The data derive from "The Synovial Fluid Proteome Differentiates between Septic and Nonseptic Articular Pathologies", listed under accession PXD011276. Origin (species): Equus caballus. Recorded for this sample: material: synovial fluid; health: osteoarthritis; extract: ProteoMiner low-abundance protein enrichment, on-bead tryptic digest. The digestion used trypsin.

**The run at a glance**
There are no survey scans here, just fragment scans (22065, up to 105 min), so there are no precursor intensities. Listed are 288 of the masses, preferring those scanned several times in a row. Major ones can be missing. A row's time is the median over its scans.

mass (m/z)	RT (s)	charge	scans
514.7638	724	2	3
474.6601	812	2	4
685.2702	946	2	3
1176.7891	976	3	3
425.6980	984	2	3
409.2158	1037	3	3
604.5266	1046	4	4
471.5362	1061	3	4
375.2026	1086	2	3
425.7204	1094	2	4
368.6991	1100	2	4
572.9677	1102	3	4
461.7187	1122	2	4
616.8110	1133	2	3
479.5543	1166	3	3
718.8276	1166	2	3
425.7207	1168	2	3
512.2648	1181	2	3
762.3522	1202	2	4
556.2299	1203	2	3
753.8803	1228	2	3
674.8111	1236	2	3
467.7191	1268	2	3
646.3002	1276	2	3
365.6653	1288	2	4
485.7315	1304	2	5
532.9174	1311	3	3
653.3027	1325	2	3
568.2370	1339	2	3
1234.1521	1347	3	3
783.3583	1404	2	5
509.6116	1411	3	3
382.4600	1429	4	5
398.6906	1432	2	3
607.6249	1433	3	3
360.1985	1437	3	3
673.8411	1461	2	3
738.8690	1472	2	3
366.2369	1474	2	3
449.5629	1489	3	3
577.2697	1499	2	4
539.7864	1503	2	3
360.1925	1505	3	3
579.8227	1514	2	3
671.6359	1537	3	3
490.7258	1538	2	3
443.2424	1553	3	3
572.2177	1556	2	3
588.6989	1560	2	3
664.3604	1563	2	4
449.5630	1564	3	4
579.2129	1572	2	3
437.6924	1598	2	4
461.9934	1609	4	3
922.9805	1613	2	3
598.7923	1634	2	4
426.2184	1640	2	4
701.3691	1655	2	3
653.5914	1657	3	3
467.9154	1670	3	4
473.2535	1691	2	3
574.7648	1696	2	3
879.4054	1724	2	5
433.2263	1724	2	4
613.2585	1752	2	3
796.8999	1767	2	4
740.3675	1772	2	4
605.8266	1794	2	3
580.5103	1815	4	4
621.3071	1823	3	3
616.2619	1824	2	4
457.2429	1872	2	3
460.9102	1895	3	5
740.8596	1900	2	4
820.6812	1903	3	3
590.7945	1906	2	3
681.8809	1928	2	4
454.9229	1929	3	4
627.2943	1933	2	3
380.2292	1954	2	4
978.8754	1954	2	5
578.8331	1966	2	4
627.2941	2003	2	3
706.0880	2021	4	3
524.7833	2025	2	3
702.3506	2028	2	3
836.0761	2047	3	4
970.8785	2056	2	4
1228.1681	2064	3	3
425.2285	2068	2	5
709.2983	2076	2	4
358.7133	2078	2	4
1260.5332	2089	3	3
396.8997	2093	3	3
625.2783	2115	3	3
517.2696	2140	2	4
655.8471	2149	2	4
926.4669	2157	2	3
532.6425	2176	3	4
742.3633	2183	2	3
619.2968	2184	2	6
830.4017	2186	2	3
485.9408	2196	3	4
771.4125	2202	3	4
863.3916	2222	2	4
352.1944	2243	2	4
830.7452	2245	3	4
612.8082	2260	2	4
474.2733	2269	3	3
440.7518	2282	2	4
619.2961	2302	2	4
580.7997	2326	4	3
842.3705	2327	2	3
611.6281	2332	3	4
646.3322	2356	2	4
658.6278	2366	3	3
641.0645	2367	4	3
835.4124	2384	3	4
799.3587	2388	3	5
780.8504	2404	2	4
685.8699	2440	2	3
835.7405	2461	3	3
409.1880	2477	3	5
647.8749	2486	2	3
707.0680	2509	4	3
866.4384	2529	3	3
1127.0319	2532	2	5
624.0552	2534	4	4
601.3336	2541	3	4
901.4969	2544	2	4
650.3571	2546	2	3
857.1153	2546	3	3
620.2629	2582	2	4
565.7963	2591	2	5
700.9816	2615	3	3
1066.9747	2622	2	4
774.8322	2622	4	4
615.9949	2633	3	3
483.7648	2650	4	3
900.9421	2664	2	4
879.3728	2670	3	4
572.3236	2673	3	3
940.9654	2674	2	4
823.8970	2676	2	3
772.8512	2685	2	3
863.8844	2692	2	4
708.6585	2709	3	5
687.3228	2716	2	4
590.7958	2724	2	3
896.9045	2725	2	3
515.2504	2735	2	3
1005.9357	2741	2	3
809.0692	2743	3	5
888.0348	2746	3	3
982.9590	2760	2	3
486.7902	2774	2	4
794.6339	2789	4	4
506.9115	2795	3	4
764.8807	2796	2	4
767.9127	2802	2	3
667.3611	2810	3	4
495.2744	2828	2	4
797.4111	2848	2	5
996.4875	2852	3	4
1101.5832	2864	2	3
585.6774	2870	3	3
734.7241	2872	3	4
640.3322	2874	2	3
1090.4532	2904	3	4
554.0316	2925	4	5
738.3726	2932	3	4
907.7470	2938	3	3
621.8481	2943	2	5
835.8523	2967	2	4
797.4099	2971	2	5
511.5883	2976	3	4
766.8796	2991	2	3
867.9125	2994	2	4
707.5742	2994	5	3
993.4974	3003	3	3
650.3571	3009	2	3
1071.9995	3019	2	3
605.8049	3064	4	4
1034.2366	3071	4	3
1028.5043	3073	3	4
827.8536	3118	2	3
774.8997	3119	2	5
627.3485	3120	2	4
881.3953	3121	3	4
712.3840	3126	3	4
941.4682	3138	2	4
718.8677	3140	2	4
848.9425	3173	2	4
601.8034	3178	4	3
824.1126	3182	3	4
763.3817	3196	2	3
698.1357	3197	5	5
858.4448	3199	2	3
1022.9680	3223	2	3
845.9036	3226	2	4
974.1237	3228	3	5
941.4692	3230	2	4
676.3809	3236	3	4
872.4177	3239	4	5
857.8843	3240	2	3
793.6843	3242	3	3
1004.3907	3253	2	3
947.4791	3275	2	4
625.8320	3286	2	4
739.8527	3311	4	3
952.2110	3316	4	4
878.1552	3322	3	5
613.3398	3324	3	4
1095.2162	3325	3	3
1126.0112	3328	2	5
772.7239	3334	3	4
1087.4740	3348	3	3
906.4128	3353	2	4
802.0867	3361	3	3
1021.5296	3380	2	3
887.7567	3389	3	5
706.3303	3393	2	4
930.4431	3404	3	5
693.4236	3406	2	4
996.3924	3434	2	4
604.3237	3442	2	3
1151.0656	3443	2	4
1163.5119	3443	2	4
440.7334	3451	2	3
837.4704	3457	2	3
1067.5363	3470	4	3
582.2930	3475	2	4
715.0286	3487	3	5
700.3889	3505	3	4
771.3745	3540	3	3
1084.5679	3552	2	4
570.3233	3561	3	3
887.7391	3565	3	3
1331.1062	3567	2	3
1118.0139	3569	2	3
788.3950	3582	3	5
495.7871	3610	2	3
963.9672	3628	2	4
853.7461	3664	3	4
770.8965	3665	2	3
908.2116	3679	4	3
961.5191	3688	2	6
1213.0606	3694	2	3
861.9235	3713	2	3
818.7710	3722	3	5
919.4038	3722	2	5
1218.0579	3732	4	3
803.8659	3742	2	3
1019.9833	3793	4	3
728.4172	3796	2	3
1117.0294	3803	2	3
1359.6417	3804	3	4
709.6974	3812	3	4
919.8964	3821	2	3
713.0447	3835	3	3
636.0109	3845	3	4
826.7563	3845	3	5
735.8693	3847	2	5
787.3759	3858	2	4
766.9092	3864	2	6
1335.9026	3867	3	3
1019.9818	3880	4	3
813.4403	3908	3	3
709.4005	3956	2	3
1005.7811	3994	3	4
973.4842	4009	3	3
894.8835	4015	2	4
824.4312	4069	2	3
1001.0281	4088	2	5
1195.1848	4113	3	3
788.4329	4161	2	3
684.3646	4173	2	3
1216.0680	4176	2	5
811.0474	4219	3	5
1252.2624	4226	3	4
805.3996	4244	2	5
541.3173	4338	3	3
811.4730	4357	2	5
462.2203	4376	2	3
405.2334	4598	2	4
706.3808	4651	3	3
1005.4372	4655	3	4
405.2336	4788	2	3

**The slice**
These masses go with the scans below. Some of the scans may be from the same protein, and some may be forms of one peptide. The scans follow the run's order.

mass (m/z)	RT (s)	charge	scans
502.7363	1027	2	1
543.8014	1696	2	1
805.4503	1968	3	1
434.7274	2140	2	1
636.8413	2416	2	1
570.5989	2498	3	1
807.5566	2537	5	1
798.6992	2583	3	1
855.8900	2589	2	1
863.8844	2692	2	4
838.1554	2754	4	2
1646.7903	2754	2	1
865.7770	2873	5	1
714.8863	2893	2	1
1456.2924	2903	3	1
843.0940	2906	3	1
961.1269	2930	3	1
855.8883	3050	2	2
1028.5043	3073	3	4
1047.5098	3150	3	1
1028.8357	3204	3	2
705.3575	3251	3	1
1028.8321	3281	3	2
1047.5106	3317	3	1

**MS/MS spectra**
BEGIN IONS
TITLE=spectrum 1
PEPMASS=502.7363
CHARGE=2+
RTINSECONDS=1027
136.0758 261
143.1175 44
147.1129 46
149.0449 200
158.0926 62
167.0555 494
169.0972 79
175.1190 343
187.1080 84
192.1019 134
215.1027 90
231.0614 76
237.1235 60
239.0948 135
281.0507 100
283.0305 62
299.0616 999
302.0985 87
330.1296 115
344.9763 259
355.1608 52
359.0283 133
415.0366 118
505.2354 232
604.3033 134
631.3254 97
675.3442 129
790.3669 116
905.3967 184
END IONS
Matches:
1. VN(+0.98)DAVTNDR	very high
Source protein: a variant or close relative of Immmunoglobulin lambda light chain variable region (IGL, A0A0A1E470)
Fragment annotation: y1-NH3 158.0926, y1 175.1190, a2 187.1080, b2 215.1027, N(+0.98)DA internal 302.0985, b3 330.1296, y4 505.2354, y5 604.3033, y6 675.3442, y7 790.3669, y8 905.3967

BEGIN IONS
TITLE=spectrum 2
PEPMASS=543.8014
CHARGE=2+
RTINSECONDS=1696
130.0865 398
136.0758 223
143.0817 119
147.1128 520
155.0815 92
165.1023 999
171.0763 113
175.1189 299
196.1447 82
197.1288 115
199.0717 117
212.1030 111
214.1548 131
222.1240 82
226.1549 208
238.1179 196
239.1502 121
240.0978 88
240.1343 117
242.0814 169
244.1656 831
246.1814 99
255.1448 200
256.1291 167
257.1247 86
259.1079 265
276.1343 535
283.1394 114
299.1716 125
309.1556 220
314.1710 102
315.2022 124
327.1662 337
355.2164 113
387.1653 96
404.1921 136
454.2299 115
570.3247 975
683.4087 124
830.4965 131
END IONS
Matches:
1. FQQIPGTAPK	very high
Source protein: Immmunoglobulin lambda light chain variable region (IGL, A0A0A1E470)
Fragment annotation: y1-NH3 130.0865, y1 147.1128, PG internal 155.0815, y2-H2O 226.1549, PGT-H2O internal 238.1179, y2 244.1656, PGT internal 256.1291, QQ internal 257.1247, b2-NH3 259.1079, b2 276.1343, y3 315.2022, PGTA internal 327.1662, b3-NH3 387.1653, b3 404.1921, y6 570.3247, y7 683.4087

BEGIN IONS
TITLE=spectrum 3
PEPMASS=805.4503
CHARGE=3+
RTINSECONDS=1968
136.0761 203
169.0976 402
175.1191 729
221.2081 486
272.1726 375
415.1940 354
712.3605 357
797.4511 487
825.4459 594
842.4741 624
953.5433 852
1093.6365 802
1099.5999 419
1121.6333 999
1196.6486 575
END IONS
Matches:
1. REEPLSLKPAPPPISGPGYRPR	high
Source protein: Fibrinogen beta chain (FGB, F6PH38)
Fragment annotation: imm Y 136.0761, PA internal 169.0976, y1 175.1191, y2 272.1726, b3 415.1940, b6 712.3605, a7 797.4511, b7 825.4459, b8 953.5433, a10 1093.6365, y10 1099.5999, b10 1121.6333, y11 1196.6486

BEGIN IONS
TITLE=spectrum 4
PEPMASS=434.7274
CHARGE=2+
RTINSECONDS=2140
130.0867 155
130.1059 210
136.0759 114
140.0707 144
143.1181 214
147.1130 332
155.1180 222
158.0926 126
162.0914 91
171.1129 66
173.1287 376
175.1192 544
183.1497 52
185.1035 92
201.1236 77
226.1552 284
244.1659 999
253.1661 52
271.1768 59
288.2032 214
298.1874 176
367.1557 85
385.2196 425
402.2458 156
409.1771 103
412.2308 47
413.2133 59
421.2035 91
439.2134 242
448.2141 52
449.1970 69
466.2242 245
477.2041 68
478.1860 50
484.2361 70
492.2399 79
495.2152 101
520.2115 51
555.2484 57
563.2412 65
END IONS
Matches:
1. SILENLR with an aluminium ion in place of three protons (+23.958 Da) (unlocalised)	high
Source protein: Fibrinogen beta chain (FGB, F6PH38)
Fragment annotation: y1-NH3 158.0926, a2 173.1287, y1 175.1192, b2 201.1236, y2-NH3 271.1768, y2 288.2032, y3-NH3 385.2196, y3 402.2458, b4-H2O 449.1970, y4 555.2484, b5-H2O 563.2412

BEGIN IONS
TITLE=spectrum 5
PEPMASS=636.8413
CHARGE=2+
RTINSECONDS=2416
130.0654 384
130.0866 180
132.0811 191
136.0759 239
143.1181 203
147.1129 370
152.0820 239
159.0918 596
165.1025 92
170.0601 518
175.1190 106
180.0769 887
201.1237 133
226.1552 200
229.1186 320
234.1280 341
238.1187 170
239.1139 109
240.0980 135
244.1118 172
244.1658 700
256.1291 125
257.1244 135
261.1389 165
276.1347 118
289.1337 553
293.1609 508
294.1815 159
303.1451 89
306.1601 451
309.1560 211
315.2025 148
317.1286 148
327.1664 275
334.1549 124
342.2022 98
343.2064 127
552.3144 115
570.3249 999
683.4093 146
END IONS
Against scan 2, this peptide measures about 186.08 Da heavier. Recurring here: that scan's y1, y2, y3, y6 and y7.
Matches:
1. WFQQIPGTAPK	very high
Source protein: Immmunoglobulin lambda light chain variable region (IGL, A0A0A1E470)
Fragment annotation: y1-NH3 130.0866, y1 147.1129, imm W 159.0918, y2-H2O 226.1552, PGT-H2O internal 238.1187, y2 244.1658, PGT internal 256.1291, a2 306.1601, y3 315.2025, PGTA internal 327.1664, b2 334.1549, y6-H2O 552.3144, y6 570.3249, y7 683.4093

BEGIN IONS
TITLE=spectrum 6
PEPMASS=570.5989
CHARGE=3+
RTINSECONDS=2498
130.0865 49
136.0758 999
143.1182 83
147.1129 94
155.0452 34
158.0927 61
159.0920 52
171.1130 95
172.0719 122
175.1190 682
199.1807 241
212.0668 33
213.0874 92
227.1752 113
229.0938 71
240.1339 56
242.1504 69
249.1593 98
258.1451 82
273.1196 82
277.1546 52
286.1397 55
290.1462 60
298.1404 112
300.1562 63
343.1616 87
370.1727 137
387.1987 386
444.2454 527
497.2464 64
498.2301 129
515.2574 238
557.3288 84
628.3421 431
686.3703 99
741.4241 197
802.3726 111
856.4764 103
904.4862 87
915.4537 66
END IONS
Matches:
1. NGGETSEMYLIQPDR	very high
Source protein: Fibrinogen beta chain (FGB, F6PH38)
Fragment annotation: imm Y 136.0758, b2-NH3 155.0452, y1-NH3 158.0927, b2 172.0719, y1 175.1190, LI-CO internal 199.1807, b3-NH3 212.0668, PD internal 213.0874, LI internal 227.1752, b3 229.0938, IQ internal 242.1504, YL-CO internal 249.1593, y2-NH3 273.1196, YL internal 277.1546, y2 290.1462, y3-NH3 370.1727, y3 387.1987, y4-H2O 497.2464, y4-NH3 498.2301, y4 515.2574, y5 628.3421, y6 741.4241, y7 904.4862

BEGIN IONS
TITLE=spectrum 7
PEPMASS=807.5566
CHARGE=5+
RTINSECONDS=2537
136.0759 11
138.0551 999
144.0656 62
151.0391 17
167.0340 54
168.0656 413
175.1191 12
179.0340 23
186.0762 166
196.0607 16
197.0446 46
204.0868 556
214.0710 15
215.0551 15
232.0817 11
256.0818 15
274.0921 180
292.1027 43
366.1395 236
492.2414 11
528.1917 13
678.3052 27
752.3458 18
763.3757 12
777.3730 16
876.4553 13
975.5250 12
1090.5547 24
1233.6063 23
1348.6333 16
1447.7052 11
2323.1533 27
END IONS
Matches: unidentified

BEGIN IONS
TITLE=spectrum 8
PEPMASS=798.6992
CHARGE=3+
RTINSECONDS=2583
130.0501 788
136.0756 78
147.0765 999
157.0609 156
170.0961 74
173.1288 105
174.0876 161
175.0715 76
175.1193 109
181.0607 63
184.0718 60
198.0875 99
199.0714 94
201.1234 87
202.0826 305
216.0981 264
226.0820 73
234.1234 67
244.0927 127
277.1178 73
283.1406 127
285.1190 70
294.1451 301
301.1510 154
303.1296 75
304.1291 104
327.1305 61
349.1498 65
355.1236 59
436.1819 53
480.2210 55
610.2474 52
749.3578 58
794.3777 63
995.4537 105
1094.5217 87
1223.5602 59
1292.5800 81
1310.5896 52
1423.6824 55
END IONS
Matches:
1. NSVNELSHNVESISQSSSSNFQ	high
Source protein: Fibrinogen beta chain (FGB, F6PH38)
Fragment annotation: y1-NH3 130.0501, y1 147.0765, SS-H2O internal 157.0609, LS-CO internal 173.1288, a2 174.0876, SS internal 175.0715, b2-H2O 184.0718, SQ-H2O internal 198.0875, LS internal 201.1234, b2 202.0826, SQ internal 216.0981, NE-H2O internal 226.0820, NE internal 244.0927, y2-NH3 277.1178, b3-H2O 283.1406, SQS-H2O internal 285.1190, y2 294.1451, b3 301.1510, SQS internal 303.1296, SNF internal 349.1498, SSNF internal 436.1819, HNVE internal 480.2210, b9 995.4537, b10 1094.5217, b11 1223.5602, b12-H2O 1292.5800, b12 1310.5896, b13 1423.6824

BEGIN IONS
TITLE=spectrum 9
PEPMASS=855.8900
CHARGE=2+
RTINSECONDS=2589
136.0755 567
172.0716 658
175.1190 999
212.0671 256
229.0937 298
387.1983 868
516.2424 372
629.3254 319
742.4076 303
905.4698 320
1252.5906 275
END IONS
Relative to scan 6, this peptide measures about 0.99 Da heavier. The peaks in common include scan 6's b2, b3, y1 and y3. Shifted by that mass: that scan's y4 to 516.2424, y5 to 629.3254, y6 to 742.4076, y7 to 905.4698.
Matches:
1. NGGETSEMYLIQ(+0.98)PDR	very high
Source protein: Fibrinogen beta chain (FGB, F6PH38)
Fragment annotation: imm Y 136.0755, b2 172.0716, y1 175.1190, b3-NH3 212.0671, b3 229.0937, y3 387.1983, y4 516.2424, y5 629.3254, y6 742.4076, y7 905.4698, y10 1252.5906

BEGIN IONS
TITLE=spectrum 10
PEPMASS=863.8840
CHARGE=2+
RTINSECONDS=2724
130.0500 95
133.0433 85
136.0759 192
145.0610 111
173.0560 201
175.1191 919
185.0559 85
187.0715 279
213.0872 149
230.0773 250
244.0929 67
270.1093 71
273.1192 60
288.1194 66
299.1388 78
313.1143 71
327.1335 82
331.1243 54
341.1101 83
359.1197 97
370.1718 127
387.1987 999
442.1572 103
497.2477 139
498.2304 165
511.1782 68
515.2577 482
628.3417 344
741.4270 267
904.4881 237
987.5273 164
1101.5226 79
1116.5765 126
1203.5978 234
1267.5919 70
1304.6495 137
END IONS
Compared with scan 6, this peptide measures about 16.98 Da heavier. Shared peaks include scan 6's y1, y3, y4, y5, y6 and y7.
Matches:
1. N(+0.98)GGETSEM(+15.99)YLIQPDR	very high
Source protein: Fibrinogen beta chain (FGB, F6PH38)
Fragment annotation: imm Y 136.0759, a2 145.0610, b2 173.0560, y1 175.1191, GE internal 187.0715, PD internal 213.0872, b3 230.0773, GGE internal 244.0929, GET-H2O internal 270.1093, y2-NH3 273.1192, GET internal 288.1194, a4 331.1243, b4-H2O 341.1101, b4 359.1197, y3-NH3 370.1718, y3 387.1987, b5-H2O 442.1572, y4-H2O 497.2477, y4-NH3 498.2304, y4 515.2577, y5 628.3417, y6 741.4270, y7 904.4881, y8-CH4SO 987.5273, y9-CH4SO 1116.5765, y10-CH4SO 1203.5978, y10 1267.5919, y11-CH4SO 1304.6495

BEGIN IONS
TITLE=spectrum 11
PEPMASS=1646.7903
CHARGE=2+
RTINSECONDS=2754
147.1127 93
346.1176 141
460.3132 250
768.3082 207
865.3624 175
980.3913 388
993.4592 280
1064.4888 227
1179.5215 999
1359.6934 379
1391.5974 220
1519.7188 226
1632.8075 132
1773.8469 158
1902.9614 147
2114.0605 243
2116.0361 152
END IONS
Matches:
1. KAPDAGGC(+57.02)VHADPDLGVLC(+57.02)PTGC(+57.02)QLQDTLVK	high
Source protein: Fibrinogen beta chain (FGB, F6PH38)
Fragment annotation: y1 147.1127, GC(+57.02)Q internal 346.1176, y4 460.3132, b10 993.4592, b11 1064.4888, b12 1179.5215, y12 1359.6934, b14 1391.5974, y13 1519.7188, y14 1632.8075, b18 1773.8469, y19 2114.0605

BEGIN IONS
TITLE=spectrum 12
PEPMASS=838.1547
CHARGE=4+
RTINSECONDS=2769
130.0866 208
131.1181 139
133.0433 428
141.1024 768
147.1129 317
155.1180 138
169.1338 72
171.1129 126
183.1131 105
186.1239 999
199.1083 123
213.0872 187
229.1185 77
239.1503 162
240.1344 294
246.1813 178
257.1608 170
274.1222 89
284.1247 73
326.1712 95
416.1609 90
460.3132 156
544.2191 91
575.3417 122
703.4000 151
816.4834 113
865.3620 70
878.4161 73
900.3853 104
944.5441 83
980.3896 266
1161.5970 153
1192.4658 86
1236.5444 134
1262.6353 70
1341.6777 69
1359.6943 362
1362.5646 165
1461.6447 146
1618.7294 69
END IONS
Matches:
1. (+57.02)-KAPDAGGC(+57.02)VHADPDLGVLC(+57.02)PTGC(+57.02)QLQDTLVK	low
Source protein: Fibrinogen beta chain (FGB, F6PH38), if the peptide is right
Fragment annotation: y1-NH3 130.0866, imm C(cam) 133.0433, y1 147.1129, LG internal 171.1129, b1 186.1239, PT internal 199.1083, PD internal 213.0872, DL internal 229.1185, b2-H2O 239.1503, b2-NH3 240.1344, y2 246.1813, b2 257.1608, LC(+57.02) internal 274.1222, APD internal 284.1247, PDL internal 326.1712, C(+57.02)PTG internal 416.1609, y4 460.3132, PTGC(+57.02)Q internal 544.2191, y5 575.3417, y6 703.4000, y7 816.4834, y8 944.5441, y10 1161.5970, b12 1236.5444, y11 1262.6353, y12-H2O 1341.6777, y12 1359.6943, b16 1618.7294

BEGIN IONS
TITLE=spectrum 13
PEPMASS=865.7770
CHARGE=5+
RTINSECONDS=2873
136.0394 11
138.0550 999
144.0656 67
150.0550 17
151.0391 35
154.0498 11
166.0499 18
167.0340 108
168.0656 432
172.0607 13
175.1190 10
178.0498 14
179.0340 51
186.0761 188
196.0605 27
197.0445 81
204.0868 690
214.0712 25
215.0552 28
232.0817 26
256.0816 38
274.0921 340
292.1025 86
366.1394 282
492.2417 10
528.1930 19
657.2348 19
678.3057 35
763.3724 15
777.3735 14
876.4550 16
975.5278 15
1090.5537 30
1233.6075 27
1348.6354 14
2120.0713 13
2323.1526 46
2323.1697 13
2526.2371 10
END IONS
Matches:
1. YKGTAGNALVDGASQLVGEN(+2204.77)R	high
Source protein: Fibrinogen beta chain (FGB, F6PH38)
Fragment annotation: oxonium HexNAc fragment 138.0550, oxonium HexNAc fragment 144.0656, oxonium HexNAc-2H2O 168.0656, y1 175.1190, oxonium HexNAc-H2O 186.0761, oxonium HexNAc 204.0868, oxonium NeuAc-H2O 274.0921, oxonium NeuAc 292.1025, oxonium HexHexNAc 366.1394, oxonium Hex2HexNAc 528.1930, oxonium HexHexNAcNeuAc 657.2348, b8 763.3724, b9 876.4550, b10 975.5278, b11 1090.5537, Y0 2120.0713, Y1 2323.1526, Y2 2526.2371

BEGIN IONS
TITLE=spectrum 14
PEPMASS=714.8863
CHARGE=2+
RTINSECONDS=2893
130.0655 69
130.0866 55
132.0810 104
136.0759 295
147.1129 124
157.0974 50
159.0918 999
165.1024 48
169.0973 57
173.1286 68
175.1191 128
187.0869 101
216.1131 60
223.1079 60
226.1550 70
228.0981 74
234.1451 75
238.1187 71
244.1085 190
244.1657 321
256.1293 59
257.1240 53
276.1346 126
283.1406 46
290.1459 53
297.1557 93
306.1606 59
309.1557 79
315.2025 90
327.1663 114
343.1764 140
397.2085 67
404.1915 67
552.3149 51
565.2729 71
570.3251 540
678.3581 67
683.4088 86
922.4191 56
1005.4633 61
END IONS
Relative to scan 5, the neutral mass is about 156.09 Da heavier. The peaks in common include that scan's y1, y2, y3, y6 and y7.
Matches:
1. VGWFQQIPGTAPK	very high
Source protein: Immmunoglobulin lambda light chain variable region (IGL, A0A0A1E470)
Fragment annotation: y1-NH3 130.0866, y1 147.1129, b2 157.0974, imm W 159.0918, AP internal 169.0973, GW-CO internal 216.1131, y2-H2O 226.1550, PGT-H2O internal 238.1187, GW internal 244.1085, y2 244.1657, PGT internal 256.1293, QQ internal 257.1240, FQ internal 276.1346, y3 315.2025, PGTA internal 327.1663, b3 343.1764, FQQ internal 404.1915, y6-H2O 552.3149, y6 570.3251, y7 683.4088

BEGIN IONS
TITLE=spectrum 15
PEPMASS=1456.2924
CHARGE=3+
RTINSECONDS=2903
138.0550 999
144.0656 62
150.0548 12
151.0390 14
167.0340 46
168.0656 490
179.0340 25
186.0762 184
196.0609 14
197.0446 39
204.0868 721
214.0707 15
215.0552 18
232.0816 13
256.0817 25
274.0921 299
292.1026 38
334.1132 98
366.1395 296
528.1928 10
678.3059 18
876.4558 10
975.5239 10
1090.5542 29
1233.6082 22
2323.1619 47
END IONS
Matches: unidentified

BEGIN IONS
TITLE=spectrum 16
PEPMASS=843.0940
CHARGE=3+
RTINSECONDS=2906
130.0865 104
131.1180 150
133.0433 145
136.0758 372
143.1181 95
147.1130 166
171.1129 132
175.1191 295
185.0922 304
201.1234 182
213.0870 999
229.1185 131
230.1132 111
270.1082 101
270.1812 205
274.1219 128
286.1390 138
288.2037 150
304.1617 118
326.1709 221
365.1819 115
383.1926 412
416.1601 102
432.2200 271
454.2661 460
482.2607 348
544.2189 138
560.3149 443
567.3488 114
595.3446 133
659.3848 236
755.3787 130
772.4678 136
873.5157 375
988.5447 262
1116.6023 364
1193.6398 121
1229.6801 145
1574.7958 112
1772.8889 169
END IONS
Matches:
1. PDLGVLC(+57.02)PTGC(+57.02)QLQDTLVKQER	very high
Source protein: Fibrinogen beta chain (FGB, F6PH38)
Fragment annotation: imm C(cam) 133.0433, LG-CO internal 143.1181, LG internal 171.1129, y1 175.1191, a2 185.0922, DL-CO internal 201.1234, b2 213.0870, DL internal 229.1185, LGV internal 270.1812, LC(+57.02) internal 274.1219, DLG internal 286.1390, y2 304.1617, b3 326.1709, b4-H2O 365.1819, b4 383.1926, C(+57.02)PTG internal 416.1601, y3 432.2200, a5 454.2661, b5 482.2607, PTGC(+57.02)Q internal 544.2189, y4 560.3149, a6 567.3488, b6 595.3446, y5 659.3848, b7 755.3787, y6 772.4678, y7 873.5157, y8 988.5447, y9 1116.6023, y10 1229.6801, y13 1574.7958, y15 1772.8889

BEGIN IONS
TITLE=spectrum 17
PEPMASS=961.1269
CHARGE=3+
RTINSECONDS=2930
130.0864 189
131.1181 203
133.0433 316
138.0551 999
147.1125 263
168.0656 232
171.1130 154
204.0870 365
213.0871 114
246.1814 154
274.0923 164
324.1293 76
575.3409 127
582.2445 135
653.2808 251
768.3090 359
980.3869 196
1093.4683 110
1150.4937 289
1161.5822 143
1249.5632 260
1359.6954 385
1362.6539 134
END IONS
Against scan 11, this peptide measures about 411.21 Da lighter. Shared peaks include that scan's y1 and y12. Moved by the same mass: that scan's b10 to 582.2445 (b6 here), b11 to 653.2808 (b7 here), b12 to 768.3090 (b8 here), b14 to 980.3869 (b10 here), b18 to 1362.6539 (b14 here).
Matches:
1. AGGC(+57.02)VHADPDLGVLC(+57.02)PTGC(+57.02)QLQDTLVK	very high
Source protein: Fibrinogen beta chain (FGB, F6PH38)
Fragment annotation: y1-NH3 130.0864, imm C(cam) 133.0433, y1 147.1125, LG internal 171.1130, DP internal 213.0871, y2 246.1814, HAD internal 324.1293, y5 575.3409, b6 582.2445, b7 653.2808, b8 768.3090, b10 980.3869, b11 1093.4683, b12 1150.4937, y10 1161.5822, b13 1249.5632, y12 1359.6954, b14 1362.6539

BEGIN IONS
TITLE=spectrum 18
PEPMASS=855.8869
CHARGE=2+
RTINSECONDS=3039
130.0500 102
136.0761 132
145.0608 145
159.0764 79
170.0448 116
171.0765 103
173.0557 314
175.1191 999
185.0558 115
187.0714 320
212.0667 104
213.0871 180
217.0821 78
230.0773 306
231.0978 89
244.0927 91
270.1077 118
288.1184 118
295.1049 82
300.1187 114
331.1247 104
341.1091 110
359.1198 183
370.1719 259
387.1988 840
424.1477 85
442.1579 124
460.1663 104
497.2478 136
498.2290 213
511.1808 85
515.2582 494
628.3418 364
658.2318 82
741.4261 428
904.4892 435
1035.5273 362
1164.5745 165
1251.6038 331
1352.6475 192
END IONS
Compared with scan 6, this peptide measures about 0.98 Da heavier. Recurring here: that scan's y1, y3, y4, y5, y6 and y7. Moved by the same mass: scan 6's b2 to 173.0557, b3 to 230.0773.
Matches:
1. N(+0.98)GGETSEMYLIQPDR	very high
Source protein: Fibrinogen beta chain (FGB, F6PH38)
Fragment annotation: imm Y 136.0761, a2 145.0608, GE-CO internal 159.0764, b2 173.0557, y1 175.1191, GE internal 187.0714, b3-H2O 212.0667, PD internal 213.0871, SE internal 217.0821, b3 230.0773, ET internal 231.0978, GGE internal 244.0927, GET-H2O internal 270.1077, GET internal 288.1184, a4 331.1247, b4-H2O 341.1091, b4 359.1198, y3-NH3 370.1719, y3 387.1988, b5-H2O 442.1579, b5 460.1663, y4-H2O 497.2478, y4-NH3 498.2290, y4 515.2582, y5 628.3418, b7-H2O 658.2318, y6 741.4261, y7 904.4892, y8 1035.5273, y9 1164.5745, y10 1251.6038, y11 1352.6475

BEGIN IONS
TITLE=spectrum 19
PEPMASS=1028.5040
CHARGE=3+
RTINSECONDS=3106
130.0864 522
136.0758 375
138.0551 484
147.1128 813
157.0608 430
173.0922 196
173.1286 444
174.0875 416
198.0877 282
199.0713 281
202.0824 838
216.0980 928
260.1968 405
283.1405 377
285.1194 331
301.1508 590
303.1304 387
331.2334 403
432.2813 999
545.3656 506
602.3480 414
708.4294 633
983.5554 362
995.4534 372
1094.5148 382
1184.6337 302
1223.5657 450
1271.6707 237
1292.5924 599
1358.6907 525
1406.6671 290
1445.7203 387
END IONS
Against scan 8, this peptide measures about 689.41 Da heavier. Shared peaks include scan 8's b2, b3, b9, b10 and b11. Moved by the same mass: that scan's y2 to 983.5554 (y8 here).
Matches:
1. NSVNELSHNVESISQSSSSNFQYITALK	very high
Source protein: Fibrinogen beta chain (FGB, F6PH38)
Fragment annotation: y1-NH3 130.0864, imm Y 136.0758, y1 147.1128, TA internal 173.0922, a2 174.0875, SQ-H2O internal 198.0877, b2 202.0824, SQ internal 216.0980, y2 260.1968, b3-H2O 283.1405, SQS-H2O internal 285.1194, b3 301.1508, SQS internal 303.1304, y3 331.2334, y4 432.2813, y5 545.3656, y6 708.4294, y8 983.5554, b9 995.4534, b10 1094.5148, y10 1184.6337, b11 1223.5657, y11 1271.6707, b12-H2O 1292.5924, y12 1358.6907, y13 1445.7203

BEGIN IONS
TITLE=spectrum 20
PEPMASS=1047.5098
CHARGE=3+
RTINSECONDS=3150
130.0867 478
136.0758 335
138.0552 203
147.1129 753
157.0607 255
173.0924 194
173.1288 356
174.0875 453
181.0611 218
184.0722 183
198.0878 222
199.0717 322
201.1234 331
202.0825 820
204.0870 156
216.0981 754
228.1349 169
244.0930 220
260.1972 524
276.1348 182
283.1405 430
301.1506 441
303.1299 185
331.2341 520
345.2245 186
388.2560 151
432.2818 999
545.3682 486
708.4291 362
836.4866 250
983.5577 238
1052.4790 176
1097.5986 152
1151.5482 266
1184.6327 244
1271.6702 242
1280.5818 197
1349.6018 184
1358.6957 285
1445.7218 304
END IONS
Compared with scan 19, this peptide measures about 57.02 Da heavier. The peaks in common include that scan's y4, y5, y6, y8, y10, y11, y12 and y13. Moved by the same mass: that scan's b9 to 1052.4790, b10 to 1151.5482, b11 to 1280.5818.
Matches:
1. NSVNELSH(+57.02)NVESISQSSSSNFQYITALK	low
2. NSVNE(+57.02)LSHNVESISQSSSSNFQYITALK	very low
These differ only in where the modification sits.
Source protein: Fibrinogen beta chain (FGB, F6PH38), if the peptide is right
Fragment annotation under the best match: y1-NH3 130.0867, imm Y 136.0758, y1 147.1129, TA internal 173.0924, LS-CO internal 173.1288, a2 174.0875, b2-H2O 184.0722, SQ-H2O internal 198.0878, LS internal 201.1234, b2 202.0825, SQ internal 216.0981, NE internal 244.0930, y2 260.1972, FQ internal 276.1348, b3-H2O 283.1405, b3 301.1506, SQS internal 303.1299, y3 331.2341, y4 432.2818, y5 545.3682, y6 708.4291, y7 836.4866, y8 983.5577, b9 1052.4790, y9 1097.5986, b10 1151.5482, y10 1184.6327, y11 1271.6702, b11 1280.5818, b12-H2O 1349.6018, y12 1358.6957, y13 1445.7218

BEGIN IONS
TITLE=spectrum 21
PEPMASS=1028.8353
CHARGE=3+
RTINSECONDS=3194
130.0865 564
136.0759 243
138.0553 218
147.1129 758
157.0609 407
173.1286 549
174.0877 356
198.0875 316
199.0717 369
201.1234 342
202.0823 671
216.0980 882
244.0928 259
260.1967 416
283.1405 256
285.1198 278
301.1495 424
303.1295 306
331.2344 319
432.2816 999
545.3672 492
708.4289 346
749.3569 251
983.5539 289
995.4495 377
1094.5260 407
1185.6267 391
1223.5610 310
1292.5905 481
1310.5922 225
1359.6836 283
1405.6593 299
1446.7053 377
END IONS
Relative to scan 19, this peptide measures about 0.99 Da heavier. Recurring here: that scan's b11, y1, y2, y3, y4, y5, y6 and y8. Moved by the same mass: that scan's y10 to 1185.6267, y12 to 1359.6836, y13 to 1446.7053.
Matches:
1. NSVNELSHNVESISQSSSSN(+0.98)FQYITALK	high
Source protein: Fibrinogen beta chain (FGB, F6PH38)
Fragment annotation: y1-NH3 130.0865, imm Y 136.0759, y1 147.1129, LS-CO internal 173.1286, a2 174.0877, SQ-H2O internal 198.0875, LS internal 201.1234, b2 202.0823, SQ internal 216.0980, NE internal 244.0928, y2 260.1967, b3-H2O 283.1405, SQS-H2O internal 285.1198, b3 301.1495, SQS internal 303.1295, y3 331.2344, y4 432.2816, y5 545.3672, y6 708.4289, y8 983.5539, b9 995.4495, b10 1094.5260, y10 1185.6267, b11 1223.5610, b12-H2O 1292.5905, b12 1310.5922, y12 1359.6836, b13-H2O 1405.6593, y13 1446.7053

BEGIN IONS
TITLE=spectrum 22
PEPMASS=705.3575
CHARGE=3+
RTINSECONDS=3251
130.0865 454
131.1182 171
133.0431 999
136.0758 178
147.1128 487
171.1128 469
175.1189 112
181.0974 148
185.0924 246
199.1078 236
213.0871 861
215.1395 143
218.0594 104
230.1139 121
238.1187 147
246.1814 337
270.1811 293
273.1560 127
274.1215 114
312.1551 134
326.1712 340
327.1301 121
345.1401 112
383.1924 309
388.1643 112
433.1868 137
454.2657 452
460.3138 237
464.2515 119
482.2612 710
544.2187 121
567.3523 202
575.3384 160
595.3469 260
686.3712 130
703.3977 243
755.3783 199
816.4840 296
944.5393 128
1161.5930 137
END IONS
Relative to scan 16, this peptide measures about 413.21 Da lighter. The peaks in common include scan 16's b2, b3, b4, b5, b6 and b7. Moved by the same mass: that scan's y5 to 246.1814 (y2 here), y7 to 460.3138 (y4 here), y8 to 575.3384 (y5 here), y9 to 703.3977 (y6 here), y10 to 816.4840 (y7 here).
Matches:
1. PDLGVLC(+57.02)PTGC(+57.02)QLQDTLVK	very high
Source protein: Fibrinogen beta chain (FGB, F6PH38)
Fragment annotation: y1-NH3 130.0865, imm C(cam) 133.0431, y1 147.1128, LG internal 171.1128, PT-H2O internal 181.0974, a2 185.0924, PT internal 199.1078, b2 213.0871, TL internal 215.1395, GC(+57.02) internal 218.0594, y2 246.1814, LGV internal 270.1811, LC(+57.02) internal 274.1215, b3 326.1712, QDT-H2O internal 327.1301, QDT internal 345.1401, b4 383.1924, a5 454.2657, y4 460.3138, b5-H2O 464.2515, b5 482.2612, PTGC(+57.02)Q internal 544.2187, a6 567.3523, y5 575.3384, b6 595.3469, y6-NH3 686.3712, y6 703.3977, b7 755.3783, y7 816.4840, y8 944.5393, y10 1161.5930

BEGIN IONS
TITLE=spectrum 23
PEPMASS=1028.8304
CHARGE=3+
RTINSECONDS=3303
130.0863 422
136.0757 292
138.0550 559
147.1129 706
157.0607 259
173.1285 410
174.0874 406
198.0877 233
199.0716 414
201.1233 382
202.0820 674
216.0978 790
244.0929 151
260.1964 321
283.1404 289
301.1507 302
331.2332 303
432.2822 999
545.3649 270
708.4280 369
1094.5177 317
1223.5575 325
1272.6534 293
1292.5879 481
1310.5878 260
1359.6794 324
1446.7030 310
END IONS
Same precursor as scan 21, but 2 min later. Shared peaks include scan 21's y1, y2, y3, y4, y5, y6, y12 and y13.
Matches:
1. NSVNELSHNVESISQSSSSN(+0.98)FQYITALK	moderate
2. NSVNELSHNVESISQSSSSNFQ(+0.98)YITALK	very low
These differ only in where the modification sits.
Source protein: Fibrinogen beta chain (FGB, F6PH38)
Fragment annotation under the best match: y1-NH3 130.0863, imm Y 136.0757, y1 147.1129, LS-CO internal 173.1285, a2 174.0874, SQ-H2O internal 198.0877, LS internal 201.1233, b2 202.0820, SQ internal 216.0978, NE internal 244.0929, y2 260.1964, b3-H2O 283.1404, b3 301.1507, y3 331.2332, y4 432.2822, y5 545.3649, y6 708.4280, b10 1094.5177, b11 1223.5575, y11 1272.6534, b12-H2O 1292.5879, b12 1310.5878, y12 1359.6794, y13 1446.7030

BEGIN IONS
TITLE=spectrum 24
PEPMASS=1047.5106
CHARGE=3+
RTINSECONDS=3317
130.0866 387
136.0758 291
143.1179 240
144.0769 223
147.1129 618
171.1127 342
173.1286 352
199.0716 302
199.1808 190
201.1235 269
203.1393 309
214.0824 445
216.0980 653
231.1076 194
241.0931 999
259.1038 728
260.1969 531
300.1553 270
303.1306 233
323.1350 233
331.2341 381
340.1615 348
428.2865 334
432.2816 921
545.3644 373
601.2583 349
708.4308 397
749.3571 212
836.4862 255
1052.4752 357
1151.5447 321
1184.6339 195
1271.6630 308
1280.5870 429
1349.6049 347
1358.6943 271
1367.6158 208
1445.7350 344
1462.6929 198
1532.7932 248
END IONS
Against scan 19, the neutral mass is about 57.02 Da heavier. Shared peaks include that scan's y3, y4, y5, y6, y10, y11, y12 and y13. Shifted by that mass: scan 19's b2 to 259.1038, b9 to 1052.4752, b10 to 1151.5447, b11 to 1280.5870.
Matches:
1. (+57.02)-NSVNELSHNVESISQSSSSNFQYITALK	moderate
Source protein: Fibrinogen beta chain (FGB, F6PH38), if the peptide is right
Fragment annotation: y1-NH3 130.0866, imm Y 136.0758, a1 144.0769, y1 147.1129, LS-CO internal 173.1286, LS internal 201.1235, SQ internal 216.0980, a2 231.1076, b2-H2O 241.0931, b2 259.1038, y2 260.1969, SQS internal 303.1306, y3 331.2341, b3-H2O 340.1615, y4 432.2816, y5 545.3644, b5 601.2583, y6 708.4308, y7 836.4862, b9 1052.4752, b10 1151.5447, y10 1184.6339, y11 1271.6630, b11 1280.5870, b12-H2O 1349.6049, y12 1358.6943, b12 1367.6158, y13 1445.7350, b13-H2O 1462.6929

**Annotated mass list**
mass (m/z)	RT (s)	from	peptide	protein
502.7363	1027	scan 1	VN(+0.98)DAVTNDR	a variant or close relative of IGL
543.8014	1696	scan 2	FQQIPGTAPK	IGL
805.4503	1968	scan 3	REEPLSLKPAPPPISGPGYRPR	FGB
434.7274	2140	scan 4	SILENLR + an aluminium ion in place of three protons (+23.958 Da) (site open)	FGB
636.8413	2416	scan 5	WFQQIPGTAPK	IGL
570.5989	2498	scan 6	NGGETSEMYLIQPDR	FGB
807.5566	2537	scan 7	no label	-
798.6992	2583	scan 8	NSVNELSHNVESISQSSSSNFQ	FGB
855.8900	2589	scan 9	NGGETSEMYLIQ(+0.98)PDR	FGB
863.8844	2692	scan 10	N(+0.98)GGETSEM(+15.99)YLIQPDR	FGB
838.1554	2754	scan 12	(+57.02)-KAPDAGGC(+57.02)VHADPDLGVLC(+57.02)PTGC(+57.02)QLQDTLVK (only a guess)	FGB, if the peptide is right
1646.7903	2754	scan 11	KAPDAGGC(+57.02)VHADPDLGVLC(+57.02)PTGC(+57.02)QLQDTLVK	FGB
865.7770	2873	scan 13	YKGTAGNALVDGASQLVGEN(+2204.77)R	FGB
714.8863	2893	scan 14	VGWFQQIPGTAPK	IGL
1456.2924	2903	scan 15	no label	-
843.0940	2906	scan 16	PDLGVLC(+57.02)PTGC(+57.02)QLQDTLVKQER	FGB
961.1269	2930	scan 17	AGGC(+57.02)VHADPDLGVLC(+57.02)PTGC(+57.02)QLQDTLVK	FGB
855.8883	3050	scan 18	N(+0.98)GGETSEMYLIQPDR	FGB
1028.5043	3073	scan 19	NSVNELSHNVESISQSSSSNFQYITALK	FGB
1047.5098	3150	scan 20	NSVNELSH(+57.02)NVESISQSSSSNFQYITALK (uncertain)	FGB, if the peptide is right
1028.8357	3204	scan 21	NSVNELSHNVESISQSSSSN(+0.98)FQYITALK	FGB
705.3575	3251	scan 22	PDLGVLC(+57.02)PTGC(+57.02)QLQDTLVK	FGB
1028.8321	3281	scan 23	NSVNELSHNVESISQSSSSN(+0.98)FQYITALK (site uncertain)	FGB
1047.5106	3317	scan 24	(+57.02)-NSVNELSHNVESISQSSSSNFQYITALK (uncertain)	FGB, if the peptide is right

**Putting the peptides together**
- Scans 1, 2, 5 and 14: 4 peptides of Immmunoglobulin lambda light chain variable region (IGL, A0A0A1E470) or of its close relatives.
- Scans 3, 4, 6, 8, 9, 10, 11, 13, 16, 17, 18, 19, 21, 22 and 23: 10 peptides of Fibrinogen beta chain (FGB, F6PH38). These scans cover residues 57-78, 92-125, 129-156, 204-210, 251-265 and 379-399 of its 495 residues. Scans 12, 20 and 24 may belong here too.